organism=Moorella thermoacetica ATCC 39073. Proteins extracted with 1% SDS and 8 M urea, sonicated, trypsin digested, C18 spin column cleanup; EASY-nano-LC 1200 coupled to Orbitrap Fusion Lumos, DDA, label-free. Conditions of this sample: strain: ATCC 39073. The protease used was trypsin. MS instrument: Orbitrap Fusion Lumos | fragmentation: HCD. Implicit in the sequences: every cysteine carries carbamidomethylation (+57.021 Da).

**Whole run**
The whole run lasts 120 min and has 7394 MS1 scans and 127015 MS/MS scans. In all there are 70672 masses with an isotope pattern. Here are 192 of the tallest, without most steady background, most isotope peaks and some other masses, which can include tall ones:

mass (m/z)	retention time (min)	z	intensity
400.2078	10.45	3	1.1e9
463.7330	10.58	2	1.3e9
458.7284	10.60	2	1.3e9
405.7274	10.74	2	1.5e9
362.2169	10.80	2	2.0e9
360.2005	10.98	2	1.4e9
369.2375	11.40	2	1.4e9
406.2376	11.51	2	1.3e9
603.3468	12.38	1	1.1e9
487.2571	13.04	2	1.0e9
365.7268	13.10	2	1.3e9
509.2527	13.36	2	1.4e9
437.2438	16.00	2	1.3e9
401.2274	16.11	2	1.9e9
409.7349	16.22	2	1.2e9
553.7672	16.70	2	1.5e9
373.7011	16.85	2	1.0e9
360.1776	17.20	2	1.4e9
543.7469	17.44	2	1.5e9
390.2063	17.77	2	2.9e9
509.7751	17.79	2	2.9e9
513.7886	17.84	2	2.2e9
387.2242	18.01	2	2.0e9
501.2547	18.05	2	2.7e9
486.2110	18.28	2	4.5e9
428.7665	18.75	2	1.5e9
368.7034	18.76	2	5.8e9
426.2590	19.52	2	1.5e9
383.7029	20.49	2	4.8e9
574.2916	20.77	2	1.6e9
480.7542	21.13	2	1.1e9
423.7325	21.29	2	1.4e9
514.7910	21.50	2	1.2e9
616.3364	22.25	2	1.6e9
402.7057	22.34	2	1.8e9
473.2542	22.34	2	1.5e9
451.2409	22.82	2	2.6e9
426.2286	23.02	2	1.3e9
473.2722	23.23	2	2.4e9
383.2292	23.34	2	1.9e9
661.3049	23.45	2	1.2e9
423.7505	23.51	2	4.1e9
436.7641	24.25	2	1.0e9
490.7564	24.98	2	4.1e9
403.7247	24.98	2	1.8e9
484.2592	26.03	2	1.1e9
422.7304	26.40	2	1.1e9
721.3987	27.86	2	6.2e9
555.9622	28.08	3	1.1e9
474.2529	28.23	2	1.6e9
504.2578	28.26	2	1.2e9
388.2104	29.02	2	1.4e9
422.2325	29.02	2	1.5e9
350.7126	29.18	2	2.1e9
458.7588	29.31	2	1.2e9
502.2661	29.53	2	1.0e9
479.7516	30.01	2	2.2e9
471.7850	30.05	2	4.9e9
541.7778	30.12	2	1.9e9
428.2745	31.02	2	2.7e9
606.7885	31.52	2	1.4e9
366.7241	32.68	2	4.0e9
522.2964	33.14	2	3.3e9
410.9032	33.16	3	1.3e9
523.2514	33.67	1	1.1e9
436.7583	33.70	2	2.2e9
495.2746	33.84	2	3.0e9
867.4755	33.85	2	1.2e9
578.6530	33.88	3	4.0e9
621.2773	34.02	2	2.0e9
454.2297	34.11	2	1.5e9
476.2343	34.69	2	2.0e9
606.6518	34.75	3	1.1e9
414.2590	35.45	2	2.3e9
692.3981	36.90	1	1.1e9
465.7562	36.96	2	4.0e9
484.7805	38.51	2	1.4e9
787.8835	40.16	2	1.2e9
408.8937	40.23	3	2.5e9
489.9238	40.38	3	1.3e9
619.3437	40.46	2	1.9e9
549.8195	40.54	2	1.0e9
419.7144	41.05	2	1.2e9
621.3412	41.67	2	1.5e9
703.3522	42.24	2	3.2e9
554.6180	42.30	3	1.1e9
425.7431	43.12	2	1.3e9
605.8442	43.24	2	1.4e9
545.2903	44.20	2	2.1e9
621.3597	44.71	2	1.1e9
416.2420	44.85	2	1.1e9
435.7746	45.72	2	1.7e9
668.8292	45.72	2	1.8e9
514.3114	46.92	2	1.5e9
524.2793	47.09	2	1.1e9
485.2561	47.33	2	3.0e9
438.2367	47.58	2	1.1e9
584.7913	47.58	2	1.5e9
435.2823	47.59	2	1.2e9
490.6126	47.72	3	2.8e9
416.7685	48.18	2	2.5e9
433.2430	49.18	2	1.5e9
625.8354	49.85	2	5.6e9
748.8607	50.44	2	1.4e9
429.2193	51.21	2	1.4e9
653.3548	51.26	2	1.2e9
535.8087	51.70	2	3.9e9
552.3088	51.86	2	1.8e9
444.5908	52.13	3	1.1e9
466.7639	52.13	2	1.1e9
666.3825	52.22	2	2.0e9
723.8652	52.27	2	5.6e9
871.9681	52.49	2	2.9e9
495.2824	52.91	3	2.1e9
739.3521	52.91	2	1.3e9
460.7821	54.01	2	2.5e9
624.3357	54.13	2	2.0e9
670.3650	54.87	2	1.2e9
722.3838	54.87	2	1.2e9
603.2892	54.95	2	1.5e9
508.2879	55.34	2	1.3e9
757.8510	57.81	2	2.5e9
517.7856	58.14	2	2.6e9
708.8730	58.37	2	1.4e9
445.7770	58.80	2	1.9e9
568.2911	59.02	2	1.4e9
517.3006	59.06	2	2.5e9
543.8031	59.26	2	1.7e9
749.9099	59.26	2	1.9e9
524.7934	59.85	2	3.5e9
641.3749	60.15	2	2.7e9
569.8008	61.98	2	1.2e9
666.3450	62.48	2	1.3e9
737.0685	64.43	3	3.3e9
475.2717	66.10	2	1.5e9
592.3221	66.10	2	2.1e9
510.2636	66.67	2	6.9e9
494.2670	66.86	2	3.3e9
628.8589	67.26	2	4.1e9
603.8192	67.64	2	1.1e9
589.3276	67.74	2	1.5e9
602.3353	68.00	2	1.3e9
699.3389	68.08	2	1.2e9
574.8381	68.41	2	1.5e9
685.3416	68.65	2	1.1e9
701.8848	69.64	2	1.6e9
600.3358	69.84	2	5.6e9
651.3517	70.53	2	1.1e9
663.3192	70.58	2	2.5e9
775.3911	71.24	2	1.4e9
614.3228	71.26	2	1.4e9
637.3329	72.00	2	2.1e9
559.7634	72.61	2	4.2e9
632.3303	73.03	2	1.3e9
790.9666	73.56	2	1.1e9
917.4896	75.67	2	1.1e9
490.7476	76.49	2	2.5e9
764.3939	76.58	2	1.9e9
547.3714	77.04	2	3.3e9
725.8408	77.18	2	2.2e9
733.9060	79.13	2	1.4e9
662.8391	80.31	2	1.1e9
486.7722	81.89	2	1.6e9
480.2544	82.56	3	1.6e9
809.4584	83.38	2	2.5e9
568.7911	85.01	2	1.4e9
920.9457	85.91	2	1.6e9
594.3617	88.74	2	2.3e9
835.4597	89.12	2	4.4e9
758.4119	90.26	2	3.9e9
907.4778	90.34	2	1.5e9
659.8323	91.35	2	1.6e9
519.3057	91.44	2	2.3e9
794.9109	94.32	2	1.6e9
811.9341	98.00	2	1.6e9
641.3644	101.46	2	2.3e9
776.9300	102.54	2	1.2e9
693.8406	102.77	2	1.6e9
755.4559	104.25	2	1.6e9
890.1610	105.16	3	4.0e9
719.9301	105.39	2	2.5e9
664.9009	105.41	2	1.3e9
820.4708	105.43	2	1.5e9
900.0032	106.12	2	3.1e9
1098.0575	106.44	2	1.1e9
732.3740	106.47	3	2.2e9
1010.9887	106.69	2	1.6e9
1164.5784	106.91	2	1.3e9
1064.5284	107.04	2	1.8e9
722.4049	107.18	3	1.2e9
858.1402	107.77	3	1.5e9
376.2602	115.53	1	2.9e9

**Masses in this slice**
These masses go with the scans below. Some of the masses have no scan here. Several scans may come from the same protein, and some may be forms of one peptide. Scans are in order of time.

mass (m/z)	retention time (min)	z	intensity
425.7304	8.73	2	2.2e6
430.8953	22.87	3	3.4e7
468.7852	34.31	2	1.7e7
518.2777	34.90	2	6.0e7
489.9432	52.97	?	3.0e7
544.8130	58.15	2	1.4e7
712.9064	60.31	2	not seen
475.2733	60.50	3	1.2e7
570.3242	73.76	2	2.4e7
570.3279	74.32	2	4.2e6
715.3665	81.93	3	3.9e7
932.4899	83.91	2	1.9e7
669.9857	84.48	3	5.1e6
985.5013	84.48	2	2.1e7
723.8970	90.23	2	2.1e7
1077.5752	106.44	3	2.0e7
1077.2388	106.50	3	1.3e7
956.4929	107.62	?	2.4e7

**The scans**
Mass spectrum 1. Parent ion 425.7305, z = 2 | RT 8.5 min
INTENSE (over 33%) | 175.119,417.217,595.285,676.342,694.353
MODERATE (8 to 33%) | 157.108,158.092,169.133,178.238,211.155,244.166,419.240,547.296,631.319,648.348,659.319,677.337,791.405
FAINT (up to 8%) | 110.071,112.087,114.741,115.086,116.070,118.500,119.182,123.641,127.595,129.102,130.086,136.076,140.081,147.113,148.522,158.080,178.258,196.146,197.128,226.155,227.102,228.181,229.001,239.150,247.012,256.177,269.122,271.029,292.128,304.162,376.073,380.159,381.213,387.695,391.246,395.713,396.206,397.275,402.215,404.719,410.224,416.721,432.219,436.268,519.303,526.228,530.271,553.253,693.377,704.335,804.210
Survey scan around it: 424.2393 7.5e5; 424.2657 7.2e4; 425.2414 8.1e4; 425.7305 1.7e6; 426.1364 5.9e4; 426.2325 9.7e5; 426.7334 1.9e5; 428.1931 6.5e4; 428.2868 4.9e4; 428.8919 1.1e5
Best hit: RVYAGER - 0.95
From: Aminodeoxyfutalosine synthase (mqnE, Q2RHE3)
Fragment matches: precursor-NH3++ at 417.22; y1 at 175.12; y6 at 694.35; y5 at 595.29; b6 at 676.34; a6 at 648.35; b3 at 419.24; b5 at 547.30; y1-NH3 at 158.09; b6-NH3 at 659.32; y1-H2O at 157.11; b2 at 256.18; b5-NH3 at 530.27; a3 at 391.25; a5 at 519.30; precursor-H2O++ at 416.72; immonium R-NH3 at 112.09; a2 at 228.18; immonium Y at 136.08; b3-NH3 at 402.22; b2-NH3 at 239.15; y4 at 432.22; internal YAG at 292.13; y2 at 304.16

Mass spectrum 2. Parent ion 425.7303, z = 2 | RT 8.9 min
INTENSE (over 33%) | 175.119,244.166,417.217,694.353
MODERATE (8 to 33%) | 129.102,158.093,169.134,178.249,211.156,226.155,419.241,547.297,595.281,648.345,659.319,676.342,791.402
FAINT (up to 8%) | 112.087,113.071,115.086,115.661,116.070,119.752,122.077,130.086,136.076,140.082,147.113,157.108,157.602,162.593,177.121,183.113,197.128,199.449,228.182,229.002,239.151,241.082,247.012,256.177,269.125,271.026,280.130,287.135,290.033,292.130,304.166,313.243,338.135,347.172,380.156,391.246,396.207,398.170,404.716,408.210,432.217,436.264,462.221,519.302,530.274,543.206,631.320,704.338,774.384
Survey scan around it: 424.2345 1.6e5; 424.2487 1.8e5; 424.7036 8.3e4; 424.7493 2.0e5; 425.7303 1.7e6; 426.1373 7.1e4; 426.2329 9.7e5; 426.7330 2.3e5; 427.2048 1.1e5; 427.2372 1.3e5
The same precursor as scan 1 and at about the same time. Shared peaks include that scan's b2, b3, b5, b6, y1, y4, y5 and y6.
Best hit: RVYAGER - 0.98
From: Aminodeoxyfutalosine synthase (mqnE, Q2RHE3)
Fragment matches: precursor-NH3++ at 417.22; y1 at 175.12; y6 at 694.35; y5 at 595.28; a6 at 648.35; b6 at 676.34; b3 at 419.24; b5 at 547.30; b6-NH3 at 659.32; y1-NH3 at 158.09; b2 at 256.18; a3 at 391.25; y4 at 432.22; y1-H2O at 157.11; b2-NH3 at 239.15; b5-NH3 at 530.27; immonium Y at 136.08; a5 at 519.30; a2 at 228.18; immonium R-NH3 at 112.09; internal YAG at 292.13; y2-NH3 at 287.14

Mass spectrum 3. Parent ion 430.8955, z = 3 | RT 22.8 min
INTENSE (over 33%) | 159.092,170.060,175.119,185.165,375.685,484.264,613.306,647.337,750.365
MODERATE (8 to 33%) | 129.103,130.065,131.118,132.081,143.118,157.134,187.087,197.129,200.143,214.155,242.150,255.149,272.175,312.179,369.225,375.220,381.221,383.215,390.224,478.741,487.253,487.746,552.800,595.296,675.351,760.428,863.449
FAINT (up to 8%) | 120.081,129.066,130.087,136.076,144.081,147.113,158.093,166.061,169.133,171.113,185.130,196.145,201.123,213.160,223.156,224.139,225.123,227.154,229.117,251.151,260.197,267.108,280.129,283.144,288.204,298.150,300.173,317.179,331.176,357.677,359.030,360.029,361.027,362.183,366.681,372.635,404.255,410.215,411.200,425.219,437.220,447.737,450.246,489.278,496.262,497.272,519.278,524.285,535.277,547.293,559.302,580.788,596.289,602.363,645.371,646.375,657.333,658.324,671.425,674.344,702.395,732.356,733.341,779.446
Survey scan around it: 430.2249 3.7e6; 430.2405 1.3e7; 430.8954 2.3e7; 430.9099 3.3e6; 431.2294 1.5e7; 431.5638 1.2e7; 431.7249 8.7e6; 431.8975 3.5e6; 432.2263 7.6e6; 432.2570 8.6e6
Best hit: WLQIHETAHR - 0.99
From: Aminodeoxyfutalosine synthase (mqnE, Q2RHE3)
Fragment matches: immonium W at 159.09; y5 at 613.31; y6 at 750.37; y1 at 175.12; y6++ at 375.69; y4 at 484.26; internal LQ at 242.15; y7 at 863.45; a2 at 272.18; y8-NH3++ at 487.75; y9++ at 552.80; y3 at 383.22; y8-H2O++ at 487.25; y2 at 312.18; y5-H2O at 595.30; internal LQ-CO at 214.16; internal IH at 251.15; internal HE at 267.11; y1-NH3 at 158.09; b3-NH3 at 411.20; y6-NH3 at 733.34; y5-H2O++ at 298.15; y6-H2O++ at 366.68; b2 at 300.17; y8++ at 496.26; b4-NH3 at 524.29; precursor-NH3+++ at 425.22; y6-H2O at 732.36; b3-H2O at 410.22; internal IH-CO at 223.16; b5-NH3++ at 331.18

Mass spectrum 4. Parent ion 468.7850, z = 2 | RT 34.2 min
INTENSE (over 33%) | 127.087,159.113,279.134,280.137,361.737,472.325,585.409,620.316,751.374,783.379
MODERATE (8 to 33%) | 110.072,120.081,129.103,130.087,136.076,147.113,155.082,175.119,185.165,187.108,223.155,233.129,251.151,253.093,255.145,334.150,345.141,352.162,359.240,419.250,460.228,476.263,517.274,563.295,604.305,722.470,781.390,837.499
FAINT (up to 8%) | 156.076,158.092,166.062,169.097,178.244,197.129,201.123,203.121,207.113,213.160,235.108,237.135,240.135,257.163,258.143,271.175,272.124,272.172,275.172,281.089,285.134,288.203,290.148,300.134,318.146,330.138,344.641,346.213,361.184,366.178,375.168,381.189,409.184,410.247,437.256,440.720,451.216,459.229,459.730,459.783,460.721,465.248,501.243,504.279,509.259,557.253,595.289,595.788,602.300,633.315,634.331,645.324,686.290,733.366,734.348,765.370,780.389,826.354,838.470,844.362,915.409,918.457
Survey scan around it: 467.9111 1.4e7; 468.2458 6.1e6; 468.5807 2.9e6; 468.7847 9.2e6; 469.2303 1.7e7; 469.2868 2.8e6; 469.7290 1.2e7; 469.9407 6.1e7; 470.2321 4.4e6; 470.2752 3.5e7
Best hit: VDHLLALR - 0.99
From: Aminodeoxyfutalosine synthase (mqnE, Q2RHE3)
Fragment matches: y4 at 472.33; y5 at 585.41; y6++ at 361.74; y1 at 175.12; b3 at 352.16; y7++ at 419.25; y6 at 722.47; immonium H at 110.07; y3 at 359.24; a2 at 187.11; b3-H2O at 334.15; y7 at 837.50; b4++ at 233.13; y7-H2O++ at 410.25; precursor-H2O++ at 459.78; internal DHL at 366.18; y1-NH3 at 158.09; y2 at 288.20; b4 at 465.25; y2-NH3 at 271.18
Probable co-eluting peptide: GPYGSGFPR, charge 2, m/z 469.23; its peaks: b2 at 155.08; y2 at 272.17; b3 at 318.15; b4 at 375.17; y4 at 476.26; y5 at 563.30; y6 at 620.32; y7 at 783.38

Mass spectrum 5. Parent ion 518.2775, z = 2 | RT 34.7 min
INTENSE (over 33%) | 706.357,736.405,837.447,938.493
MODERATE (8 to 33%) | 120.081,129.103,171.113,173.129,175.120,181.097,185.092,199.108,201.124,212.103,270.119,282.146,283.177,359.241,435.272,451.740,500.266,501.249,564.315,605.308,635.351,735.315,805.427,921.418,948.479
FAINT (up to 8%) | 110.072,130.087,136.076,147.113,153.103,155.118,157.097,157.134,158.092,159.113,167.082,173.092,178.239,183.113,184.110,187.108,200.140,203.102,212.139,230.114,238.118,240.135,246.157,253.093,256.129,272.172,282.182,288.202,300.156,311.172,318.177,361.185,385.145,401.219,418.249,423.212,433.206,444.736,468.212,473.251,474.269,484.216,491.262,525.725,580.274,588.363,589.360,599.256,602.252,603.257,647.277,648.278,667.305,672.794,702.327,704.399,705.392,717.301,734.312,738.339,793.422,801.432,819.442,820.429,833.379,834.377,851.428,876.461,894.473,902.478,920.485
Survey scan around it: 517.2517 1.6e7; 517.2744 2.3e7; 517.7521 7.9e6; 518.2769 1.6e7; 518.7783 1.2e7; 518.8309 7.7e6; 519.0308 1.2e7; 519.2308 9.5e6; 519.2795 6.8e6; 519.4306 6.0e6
Best hit: PTTTAEFIR - 0.99
From: Aminodeoxyfutalosine synthase (mqnE, Q2RHE3)
Fragment matches: y7 at 837.45; y8 at 938.49; y6 at 736.41; a2 at 171.11; y5 at 635.35; y1 at 175.12; b2 at 199.11; y4 at 564.32; y3 at 435.27; b2-H2O at 181.10; internal TT-H2O at 185.09; b3-H2O at 282.15; immonium F at 120.08; y8-H2O at 920.49; y7-H2O at 819.44; y3-NH3 at 418.25; y1-NH3 at 158.09; y5++ at 318.18; y2 at 288.20; y7-NH3 at 820.43; b3 at 300.16; internal TT at 203.10; internal TA at 173.09
Probable co-eluting peptide: AGTVTMDIAR, charge 2, m/z 517.77; its peaks: b3 at 230.11; y2 at 246.16; y3 at 359.24; y4 at 474.27; y5 at 605.31; y6 at 706.36; y7 at 805.43

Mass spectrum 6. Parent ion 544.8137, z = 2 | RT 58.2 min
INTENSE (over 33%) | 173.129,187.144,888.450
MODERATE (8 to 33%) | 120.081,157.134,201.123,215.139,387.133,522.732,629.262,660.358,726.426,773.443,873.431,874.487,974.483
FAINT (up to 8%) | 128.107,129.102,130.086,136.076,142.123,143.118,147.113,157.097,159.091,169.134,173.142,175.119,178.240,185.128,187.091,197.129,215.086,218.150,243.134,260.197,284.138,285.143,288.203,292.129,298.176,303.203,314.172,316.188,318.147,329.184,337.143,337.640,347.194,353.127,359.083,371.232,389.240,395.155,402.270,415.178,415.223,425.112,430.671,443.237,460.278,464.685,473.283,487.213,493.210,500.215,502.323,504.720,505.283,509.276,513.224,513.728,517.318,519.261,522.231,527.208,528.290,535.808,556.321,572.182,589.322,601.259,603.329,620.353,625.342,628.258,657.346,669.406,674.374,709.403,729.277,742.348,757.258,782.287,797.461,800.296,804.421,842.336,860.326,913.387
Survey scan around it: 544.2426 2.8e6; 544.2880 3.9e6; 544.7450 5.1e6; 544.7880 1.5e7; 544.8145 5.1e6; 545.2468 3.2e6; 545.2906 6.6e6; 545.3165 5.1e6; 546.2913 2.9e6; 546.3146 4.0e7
Best hit: TLTLAEIEAK - 0.50; TLTLAELEAK - 0.50
From: Aminodeoxyfutalosine synthase (mqnE, Q2RHE3)
Fragment matches, assuming the first: a2 at 187.14; y8 at 874.49; y2-NH3 at 201.12; y6 at 660.36; b2 at 215.14; y7 at 773.44; y1-H2O at 129.10; y1 at 147.11; y2 at 218.15; b3-H2O at 298.18; y5 at 589.32; y4 at 460.28; y1-NH3 at 130.09; internal LAE at 314.17; y3 at 347.19; b3 at 316.19; internal TLAE at 415.22; y3-H2O at 329.18; b2-H2O at 197.13; precursor-H2O++ at 535.81

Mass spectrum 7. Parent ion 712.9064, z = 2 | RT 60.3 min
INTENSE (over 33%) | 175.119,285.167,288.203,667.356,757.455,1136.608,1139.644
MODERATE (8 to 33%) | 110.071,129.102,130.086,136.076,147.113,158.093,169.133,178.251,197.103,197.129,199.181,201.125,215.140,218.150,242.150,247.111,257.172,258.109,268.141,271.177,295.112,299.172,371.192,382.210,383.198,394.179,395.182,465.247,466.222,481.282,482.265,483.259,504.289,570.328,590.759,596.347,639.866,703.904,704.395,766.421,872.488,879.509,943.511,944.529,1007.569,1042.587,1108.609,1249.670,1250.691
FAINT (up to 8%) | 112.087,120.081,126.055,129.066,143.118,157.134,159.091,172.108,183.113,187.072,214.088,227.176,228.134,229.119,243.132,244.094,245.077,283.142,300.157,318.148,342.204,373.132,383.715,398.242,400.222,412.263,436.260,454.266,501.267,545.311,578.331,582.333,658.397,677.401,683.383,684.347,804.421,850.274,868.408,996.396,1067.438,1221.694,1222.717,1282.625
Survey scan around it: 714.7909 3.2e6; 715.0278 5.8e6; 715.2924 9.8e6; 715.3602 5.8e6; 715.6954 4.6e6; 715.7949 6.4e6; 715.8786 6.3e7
Best hit: AGRPVADVLQELR via the M+1 peak - 0.99
From: Aminodeoxyfutalosine synthase (mqnE, Q2RHE3)
Fragment matches: y10 at 1139.64; b3 at 285.17; y2 at 288.20; b7 at 667.36; y6 at 757.46; y1 at 175.12; b11 at 1136.61; y8 at 943.51; b9 at 879.51; b8 at 766.42; a11 at 1108.61; internal EL-CO at 215.14; b10 at 1007.57; y7 at 872.49; y2-NH3 at 271.18; internal PV-CO at 169.13; internal PV at 197.13; internal QE at 258.11; a3 at 257.17; y9 at 1042.59; b10++ at 504.29; b5 at 481.28; internal LQE at 371.19; internal LQ at 242.15; y11-NH3++ at 639.87; y10++ at 570.33; b12 at 1249.67; precursor-NH3++ at 703.90; b3-NH3 at 268.14; y1-NH3 at 158.09; internal PVADV at 482.27; y3-NH3 at 400.22; internal AD at 187.07; y5 at 658.40; internal EL at 243.13; b2 at 129.07; b8++ at 383.72; y4 at 545.31; a12 at 1221.69; immonium R-NH3 at 112.09

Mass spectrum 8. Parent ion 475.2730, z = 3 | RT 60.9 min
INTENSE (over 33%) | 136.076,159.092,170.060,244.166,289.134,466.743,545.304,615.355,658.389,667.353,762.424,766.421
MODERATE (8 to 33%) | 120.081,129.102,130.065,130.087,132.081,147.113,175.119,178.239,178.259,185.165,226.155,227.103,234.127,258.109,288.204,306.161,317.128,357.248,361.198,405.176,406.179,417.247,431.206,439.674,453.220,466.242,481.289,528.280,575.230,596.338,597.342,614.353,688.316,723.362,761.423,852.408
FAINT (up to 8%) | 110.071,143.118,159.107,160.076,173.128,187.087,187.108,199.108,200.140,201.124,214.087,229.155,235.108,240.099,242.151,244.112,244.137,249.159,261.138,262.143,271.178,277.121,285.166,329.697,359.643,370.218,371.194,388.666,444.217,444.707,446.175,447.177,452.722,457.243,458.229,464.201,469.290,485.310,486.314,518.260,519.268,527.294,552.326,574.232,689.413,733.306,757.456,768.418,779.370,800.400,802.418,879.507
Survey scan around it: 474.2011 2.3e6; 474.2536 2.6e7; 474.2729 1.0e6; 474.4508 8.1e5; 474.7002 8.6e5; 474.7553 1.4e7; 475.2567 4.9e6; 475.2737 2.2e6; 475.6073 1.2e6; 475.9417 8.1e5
Best hit: AGRPVADVLQELR - 0.99
From: Aminodeoxyfutalosine synthase (mqnE, Q2RHE3)
Fragment matches: b7 at 667.35; y4 at 545.30; b8 at 766.42; y5 at 658.39; y1 at 175.12; y3 at 417.25; y2 at 288.20; y4-NH3 at 528.28; b5 at 481.29; b6 at 552.33; b3 at 285.17; b9 at 879.51; internal LQE at 371.19; y6 at 757.46; y2-NH3 at 271.18; y4-H2O at 527.29; y5++ at 329.70
Probable co-eluting peptide: WFEQLPK, charge 2, m/z 474.25; its peaks: y1 at 147.11; y2 at 244.17; y3 at 357.25; y4 at 485.31; y5 at 614.35; y6 at 761.42

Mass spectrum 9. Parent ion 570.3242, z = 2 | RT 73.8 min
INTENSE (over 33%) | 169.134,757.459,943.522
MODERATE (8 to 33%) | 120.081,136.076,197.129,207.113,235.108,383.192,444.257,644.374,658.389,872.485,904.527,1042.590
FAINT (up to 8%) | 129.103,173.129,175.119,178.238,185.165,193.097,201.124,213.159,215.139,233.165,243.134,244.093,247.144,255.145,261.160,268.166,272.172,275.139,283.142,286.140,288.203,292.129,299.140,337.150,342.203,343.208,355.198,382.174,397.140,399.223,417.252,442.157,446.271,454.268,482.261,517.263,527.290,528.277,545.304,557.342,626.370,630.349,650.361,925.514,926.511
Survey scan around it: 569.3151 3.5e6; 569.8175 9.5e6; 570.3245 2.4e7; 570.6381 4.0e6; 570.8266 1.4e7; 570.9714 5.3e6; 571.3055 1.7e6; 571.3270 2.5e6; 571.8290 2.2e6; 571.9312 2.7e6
Compared with scan 8, this peptide measures about 284.16 Da lighter. Shared peaks include scan 8's y1, y2, y4, y5 and y6. Shifted by that mass: scan 8's b5 to 197.13 (b2 here), b6 to 268.17 (b3 here), b7 to 383.19 (b4 here), b8 to 482.26 (b5 here).
Best hit: PVADVLQELR - 0.99
From: Aminodeoxyfutalosine synthase (mqnE, Q2RHE3)
Fragment matches: y8 at 943.52; a2 at 169.13; y6 at 757.46; y9 at 1042.59; y7 at 872.49; b2 at 197.13; y5 at 658.39; b4 at 383.19; y4 at 545.30; y2 at 288.20; b3 at 268.17; y1 at 175.12; b5 at 482.26; internal EL at 243.13; internal VAD at 286.14; a5 at 454.27; internal VL-CO at 185.17; internal EL-CO at 215.14; y4-NH3 at 528.28; internal ADVL at 399.22; internal VL at 213.16; a4 at 355.20; y4-H2O at 527.29; y8-H2O at 925.51

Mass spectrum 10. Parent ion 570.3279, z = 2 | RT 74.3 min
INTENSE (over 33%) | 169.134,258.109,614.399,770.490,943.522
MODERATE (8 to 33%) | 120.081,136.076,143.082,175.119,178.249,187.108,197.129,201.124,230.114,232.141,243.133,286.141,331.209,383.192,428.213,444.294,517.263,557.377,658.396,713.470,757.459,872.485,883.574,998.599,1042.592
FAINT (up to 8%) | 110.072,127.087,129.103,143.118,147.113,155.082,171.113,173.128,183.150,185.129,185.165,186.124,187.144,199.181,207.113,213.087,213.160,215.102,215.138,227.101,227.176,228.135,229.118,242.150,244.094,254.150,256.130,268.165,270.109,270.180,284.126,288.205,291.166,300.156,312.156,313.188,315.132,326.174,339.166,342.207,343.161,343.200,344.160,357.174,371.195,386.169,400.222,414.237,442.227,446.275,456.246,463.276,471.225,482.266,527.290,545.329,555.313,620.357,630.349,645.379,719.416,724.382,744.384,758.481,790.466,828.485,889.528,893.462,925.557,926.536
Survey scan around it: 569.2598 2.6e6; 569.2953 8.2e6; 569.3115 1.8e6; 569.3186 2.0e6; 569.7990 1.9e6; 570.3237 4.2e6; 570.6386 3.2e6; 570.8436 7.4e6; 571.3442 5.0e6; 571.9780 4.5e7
The same precursor as scan 9. The peaks in common include that scan's b5, y1, y2, y5, y6, y7, y8 and y9.
Best hit: PVADVLQELR - 0.99
From: Aminodeoxyfutalosine synthase (mqnE, Q2RHE3)
Fragment matches: y8 at 943.52; a2 at 169.13; b2 at 197.13; internal VAD at 286.14; y6 at 757.46; y1 at 175.12; y9 at 1042.59; b4 at 383.19; y7 at 872.49; y5 at 658.40; b3 at 268.17; y2 at 288.21; b5 at 482.27; internal DVLQ at 456.25; internal LQE at 371.20; y3-NH3 at 400.22; y4-H2O at 527.29

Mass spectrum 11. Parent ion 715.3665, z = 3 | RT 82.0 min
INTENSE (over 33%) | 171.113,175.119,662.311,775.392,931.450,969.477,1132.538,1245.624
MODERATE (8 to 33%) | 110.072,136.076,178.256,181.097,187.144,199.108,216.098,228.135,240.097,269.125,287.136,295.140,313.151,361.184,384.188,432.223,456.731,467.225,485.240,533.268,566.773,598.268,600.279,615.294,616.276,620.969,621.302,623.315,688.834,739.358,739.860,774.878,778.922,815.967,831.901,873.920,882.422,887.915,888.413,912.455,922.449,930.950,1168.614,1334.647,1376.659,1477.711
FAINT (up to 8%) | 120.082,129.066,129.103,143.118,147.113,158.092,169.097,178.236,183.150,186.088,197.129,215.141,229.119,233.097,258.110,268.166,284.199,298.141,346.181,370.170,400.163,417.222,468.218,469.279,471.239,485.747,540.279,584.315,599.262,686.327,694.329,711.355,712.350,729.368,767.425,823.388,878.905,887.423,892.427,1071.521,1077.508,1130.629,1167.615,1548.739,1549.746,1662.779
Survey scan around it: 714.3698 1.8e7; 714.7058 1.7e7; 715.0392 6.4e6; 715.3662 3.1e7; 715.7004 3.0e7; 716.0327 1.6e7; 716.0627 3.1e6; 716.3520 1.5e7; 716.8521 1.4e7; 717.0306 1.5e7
Best hit: LGIPTNATMLYGHLETAADR - 0.99
From: Aminodeoxyfutalosine synthase (mqnE, Q2RHE3)
Fragment matches: y9 at 969.48; y10 at 1132.54; y7 at 775.39; y1 at 175.12; y11 at 1245.62; b2 at 171.11; y17++ iso1 at 931.45; y6 at 662.31; y17+++ iso1 at 621.30; y8 at 912.46; y12 at 1376.66; y5 at 533.27; y16++ at 882.42; y15++ at 831.90; internal PTN at 313.15; y17++ at 930.95; internal PT at 199.11; y13++ iso1 at 739.86; y9++ at 485.24; y13++ at 739.36; internal PTNA at 384.19; y13 at 1477.71; y17+++ at 620.97; internal PTN-H2O at 295.14; immonium Y at 136.08; y14++ at 774.88; y8++ at 456.73; immonium H at 110.07; y12++ at 688.83; y11++ at 623.32; y10++ at 566.77; internal TNA-H2O at 269.13; internal TNA at 287.14; internal PTNATM at 616.28; y3++ at 181.10; y4 at 432.22; internal TN at 216.10; y3 at 361.18; a2 at 143.12; y1-NH3 at 158.09; y15-NH3++ at 823.39; y14 iso1 at 1549.75; internal TM at 233.10; internal GIP at 268.17; internal NA at 186.09; internal LYGH at 471.24; b3 at 284.20; internal TML at 346.18; y14 at 1548.74; y15 at 1662.78; internal AAD at 258.11

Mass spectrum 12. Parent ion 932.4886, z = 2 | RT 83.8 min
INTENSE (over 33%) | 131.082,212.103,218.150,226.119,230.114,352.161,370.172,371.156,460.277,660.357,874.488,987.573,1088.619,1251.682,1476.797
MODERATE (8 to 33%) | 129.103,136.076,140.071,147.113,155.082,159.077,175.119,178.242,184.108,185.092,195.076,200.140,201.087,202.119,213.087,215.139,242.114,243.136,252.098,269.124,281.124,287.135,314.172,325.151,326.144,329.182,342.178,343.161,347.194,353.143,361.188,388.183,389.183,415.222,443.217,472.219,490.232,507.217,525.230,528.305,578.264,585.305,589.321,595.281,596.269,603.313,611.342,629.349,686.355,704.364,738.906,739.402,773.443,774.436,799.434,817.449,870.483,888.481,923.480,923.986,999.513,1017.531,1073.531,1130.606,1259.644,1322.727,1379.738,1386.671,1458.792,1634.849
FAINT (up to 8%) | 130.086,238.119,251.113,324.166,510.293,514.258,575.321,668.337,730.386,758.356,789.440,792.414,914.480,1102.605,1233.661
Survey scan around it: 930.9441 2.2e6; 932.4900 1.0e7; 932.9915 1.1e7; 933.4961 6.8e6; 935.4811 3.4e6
Best hit: QTGTPGAYTLTLAEIEAK - 0.99
From: Aminodeoxyfutalosine synthase (mqnE, Q2RHE3)
Fragment matches: y14 at 1476.80; internal PGA at 226.12; y8 at 874.49; b2 at 230.11; y10 at 1088.62; b4-H2O at 370.17; y6 at 660.36; b4-NH3 at 371.16; internal TG-CO at 131.08; y2 at 218.15; y11 at 1251.68; y9 at 987.57; y4 at 460.28; b2-H2O at 212.10; internal PGAY at 389.18; y7 at 773.44; b4 at 388.18; internal PG at 155.08; y3-H2O at 329.18; y5 at 589.32; y3 at 347.19; b2-NH3 at 213.09; y14++ iso1 at 739.40; internal TG at 159.08; y13 at 1379.74; precursor-H2O++ iso1 at 923.99; internal PGAYTL at 603.31; b3-H2O at 269.12; y14++ at 738.91; y1-H2O at 129.10; y1 at 147.11; internal PGAYT at 490.23; a2 at 202.12; b6-NH3 at 525.23; immonium Y at 136.08; precursor-H2O++ at 923.48; b3 at 287.14; internal LAE at 314.17; y12 at 1322.73; b7-NH3 at 596.27; internal TL at 215.14; internal TLAE at 415.22; b7-H2O at 595.28; y2-H2O at 200.14; internal AE at 201.09; internal EI at 243.14; y14-H2O at 1458.79; internal AEIE at 443.22; b11-H2O at 1073.53; y1-NH3 at 130.09; y14-NH3++ at 730.39

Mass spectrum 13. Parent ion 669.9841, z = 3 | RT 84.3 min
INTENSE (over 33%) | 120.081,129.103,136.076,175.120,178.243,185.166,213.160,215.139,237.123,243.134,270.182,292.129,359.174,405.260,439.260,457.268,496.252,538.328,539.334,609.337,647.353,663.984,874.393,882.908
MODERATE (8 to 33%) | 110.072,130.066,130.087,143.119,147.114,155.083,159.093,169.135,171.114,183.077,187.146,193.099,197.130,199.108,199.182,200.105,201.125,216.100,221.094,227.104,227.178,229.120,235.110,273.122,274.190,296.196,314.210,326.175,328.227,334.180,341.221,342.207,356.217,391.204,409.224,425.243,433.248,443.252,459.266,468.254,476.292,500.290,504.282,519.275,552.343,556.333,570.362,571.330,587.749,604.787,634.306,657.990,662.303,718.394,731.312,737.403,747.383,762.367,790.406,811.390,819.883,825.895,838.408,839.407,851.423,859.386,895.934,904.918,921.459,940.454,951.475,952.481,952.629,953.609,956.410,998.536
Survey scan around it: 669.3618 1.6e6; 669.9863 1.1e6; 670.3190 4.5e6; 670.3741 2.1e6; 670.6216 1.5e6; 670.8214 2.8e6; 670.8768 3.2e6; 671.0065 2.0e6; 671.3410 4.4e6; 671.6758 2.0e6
Best hit: QAGLDSLPGGGAEVFAPEVR, carrying a calcium ion in place of two protons (+37.947 Da) at an undetermined site - 0.60; something unlisted - 0.40
From: Aminodeoxyfutalosine synthase (mqnE, Q2RHE3), if the peptide is right
Fragment matches: precursor-H2O+++ at 663.98; y1 at 175.12; immonium F at 120.08; y15++ at 762.37; y6 at 718.39; y13++ at 662.30; y2 at 274.19; y4 at 500.29; y19++ at 940.45; b2 at 200.11; y5 at 571.33; y18-H2O++ at 895.93; b2-NH3 at 183.08; y16++ at 819.88; y12-H2O++ at 604.79

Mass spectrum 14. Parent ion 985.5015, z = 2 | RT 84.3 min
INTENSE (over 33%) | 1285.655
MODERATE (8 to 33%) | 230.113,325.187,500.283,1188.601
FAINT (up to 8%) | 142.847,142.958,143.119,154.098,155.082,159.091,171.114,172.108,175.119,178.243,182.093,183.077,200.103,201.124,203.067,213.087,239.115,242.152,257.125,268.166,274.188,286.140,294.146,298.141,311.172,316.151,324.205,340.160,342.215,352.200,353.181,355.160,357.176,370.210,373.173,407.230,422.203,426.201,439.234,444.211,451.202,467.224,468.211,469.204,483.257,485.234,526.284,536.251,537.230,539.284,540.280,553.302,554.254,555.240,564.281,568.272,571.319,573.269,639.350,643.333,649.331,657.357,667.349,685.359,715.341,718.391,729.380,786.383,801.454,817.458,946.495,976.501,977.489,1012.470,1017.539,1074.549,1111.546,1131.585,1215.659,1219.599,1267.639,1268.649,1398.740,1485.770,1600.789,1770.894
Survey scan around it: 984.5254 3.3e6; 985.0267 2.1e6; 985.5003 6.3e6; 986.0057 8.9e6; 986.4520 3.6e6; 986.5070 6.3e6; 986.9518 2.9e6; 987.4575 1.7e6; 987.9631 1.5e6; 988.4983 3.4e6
Best hit: QAGLDSLPGGGAEVFAPEVR - 0.99
From: Aminodeoxyfutalosine synthase (mqnE, Q2RHE3)
Fragment matches: y13 at 1285.66; y4 at 500.28; internal LPGG at 325.19; y12 at 1188.60; y2 at 274.19; b5-H2O at 467.22; y15 at 1485.77; y6 at 718.39; y7 at 817.46; b4-NH3 at 353.18; y5 at 571.32; internal PGGGAE at 469.20; b6-NH3 at 555.24; y16 at 1600.79; b6-H2O at 554.25; internal GLD at 286.14; y14 at 1398.74; b2 at 200.10; y1 at 175.12; b5-NH3 at 468.21; b3 at 257.13; y11 at 1131.59; y13++ at 643.33; internal AGLD at 357.18; y13-H2O iso1 at 1268.65; y4-NH3 at 483.26; internal PG at 155.08; y10 at 1074.55; precursor-H2O++ at 976.50; internal LPG at 268.17; internal DS at 203.07; b7-H2O at 667.35; internal LDS at 316.15; internal PGGGA at 340.16; y13-H2O at 1267.64; internal APE at 298.14; internal GL-CO at 143.12; b7 at 685.36; y8 at 946.50; b5 at 485.23; internal GLDS at 373.17; a2 at 172.11; b2-H2O at 182.09; b4 at 370.21; y9 at 1017.54; y18 at 1770.89; b4-H2O at 352.20; b2-NH3 at 183.08; internal AGL at 242.15; a4 at 342.22; internal GL at 171.11; a7 at 657.36; b3-H2O at 239.12; internal SL at 201.12

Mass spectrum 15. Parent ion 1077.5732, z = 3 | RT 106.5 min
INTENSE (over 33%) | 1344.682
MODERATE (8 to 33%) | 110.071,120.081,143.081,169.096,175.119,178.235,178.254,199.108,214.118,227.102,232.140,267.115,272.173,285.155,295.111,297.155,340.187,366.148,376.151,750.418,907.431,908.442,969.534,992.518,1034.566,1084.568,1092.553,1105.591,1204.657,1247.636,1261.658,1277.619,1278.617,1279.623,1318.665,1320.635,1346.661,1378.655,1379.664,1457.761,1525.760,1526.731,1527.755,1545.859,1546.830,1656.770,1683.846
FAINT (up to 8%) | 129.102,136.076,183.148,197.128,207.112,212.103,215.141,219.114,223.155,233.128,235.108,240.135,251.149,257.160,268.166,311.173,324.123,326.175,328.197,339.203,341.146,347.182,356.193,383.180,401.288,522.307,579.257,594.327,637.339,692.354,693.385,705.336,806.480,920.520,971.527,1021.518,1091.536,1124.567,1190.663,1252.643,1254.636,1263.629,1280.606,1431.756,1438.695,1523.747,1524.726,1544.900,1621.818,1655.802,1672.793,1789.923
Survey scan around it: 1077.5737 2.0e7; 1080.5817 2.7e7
Best hit: AAAAAGVTEIHIVGGLNPELPYDYYLELIR via the M+2 peak - 0.90; AAAAAGVTEIHIVGGLN(+0.98)PELPYDYYLELIR via the M+1 peak - 0.05
From: Aminodeoxyfutalosine synthase (mqnE, Q2RHE3)
Fragment matches, assuming the first: y10 at 1344.68; y7 at 969.53; b3 at 214.12; b4 at 285.16; y1 at 175.12; b11 at 992.52; y13 at 1683.85; b12 at 1105.59; b17 at 1545.86; y9 at 1247.64; internal PEL at 340.19; y11 at 1457.76; y8 at 1084.57; b13 at 1204.66; internal PYD at 376.15; b2 at 143.08; immonium H at 110.07; immonium Y at 136.08; y4-NH3++ at 257.16; a5 at 328.20; y3 at 401.29; b5 at 356.19; y6 at 806.48; internal NPE at 341.15

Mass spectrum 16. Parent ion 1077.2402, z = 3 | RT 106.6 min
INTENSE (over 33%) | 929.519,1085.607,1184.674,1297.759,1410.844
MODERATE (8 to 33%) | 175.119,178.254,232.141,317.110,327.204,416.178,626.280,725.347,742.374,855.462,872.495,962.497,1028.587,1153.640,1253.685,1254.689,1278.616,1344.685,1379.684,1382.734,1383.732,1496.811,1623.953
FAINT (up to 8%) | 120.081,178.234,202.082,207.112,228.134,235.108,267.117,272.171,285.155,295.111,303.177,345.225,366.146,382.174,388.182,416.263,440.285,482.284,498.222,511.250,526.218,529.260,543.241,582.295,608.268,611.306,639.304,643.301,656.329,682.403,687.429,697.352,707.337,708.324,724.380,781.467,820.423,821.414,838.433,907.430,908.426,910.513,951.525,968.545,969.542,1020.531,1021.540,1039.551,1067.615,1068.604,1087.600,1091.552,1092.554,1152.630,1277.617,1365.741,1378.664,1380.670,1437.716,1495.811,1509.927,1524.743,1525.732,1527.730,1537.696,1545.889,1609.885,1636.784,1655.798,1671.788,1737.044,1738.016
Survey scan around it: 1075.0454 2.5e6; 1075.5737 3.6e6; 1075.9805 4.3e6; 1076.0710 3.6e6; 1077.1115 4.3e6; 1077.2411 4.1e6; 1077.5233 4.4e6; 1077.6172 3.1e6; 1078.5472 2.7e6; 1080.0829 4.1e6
Best hit: AAAAAGVTEIHIVGGLNPELPYDYYLELIR via the M+1 peak - 0.40; something unlisted - 0.60
From: Aminodeoxyfutalosine synthase (mqnE, Q2RHE3), if the peptide is right
Fragment matches: b9 at 742.37; y1 at 175.12; y10 at 1344.69; b10 at 855.46; y7 at 969.54; y7-H2O at 951.53; b4 at 285.16; b12-H2O at 1087.60

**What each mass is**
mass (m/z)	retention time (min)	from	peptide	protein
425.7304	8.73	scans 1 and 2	RVYAGER	mqnE
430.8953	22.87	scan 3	WLQIHETAHR	mqnE
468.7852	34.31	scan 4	VDHLLALR	mqnE
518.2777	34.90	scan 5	PTTTAEFIR	mqnE
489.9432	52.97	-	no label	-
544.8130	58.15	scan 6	TLTLAEIEAK (I or L uncertain)	mqnE
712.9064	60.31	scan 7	AGRPVADVLQELR via the M+1 peak	mqnE
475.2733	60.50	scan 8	AGRPVADVLQELR	mqnE
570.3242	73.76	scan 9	PVADVLQELR	mqnE
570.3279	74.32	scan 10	PVADVLQELR	mqnE
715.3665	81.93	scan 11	LGIPTNATMLYGHLETAADR	mqnE
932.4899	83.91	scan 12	QTGTPGAYTLTLAEIEAK	mqnE
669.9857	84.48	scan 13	QAGLDSLPGGGAEVFAPEVR, carrying a calcium ion in place of two protons (+37.947 Da) at an undetermined site (uncertain)	mqnE, if the peptide is right
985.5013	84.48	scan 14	QAGLDSLPGGGAEVFAPEVR	mqnE
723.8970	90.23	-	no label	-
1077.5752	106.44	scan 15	AAAAAGVTEIHIVGGLNPELPYDYYLELIR via the M+2 peak	mqnE
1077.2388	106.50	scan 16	AAAAAGVTEIHIVGGLNPELPYDYYLELIR via the M+1 peak (only a guess)	mqnE, if the peptide is right
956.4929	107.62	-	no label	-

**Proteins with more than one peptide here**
- Scans 1, 2, 3, 4, 5, 6, 7, 8, 9, 10, 11, 12, 14 and 15: 11 peptides of Aminodeoxyfutalosine synthase (mqnE, Q2RHE3). These scans cover residues 2-10, 24-30, 90-107, 110-139, 165-197 and 210-247 of its 373 residues. Scans 13 and 16 may belong here too.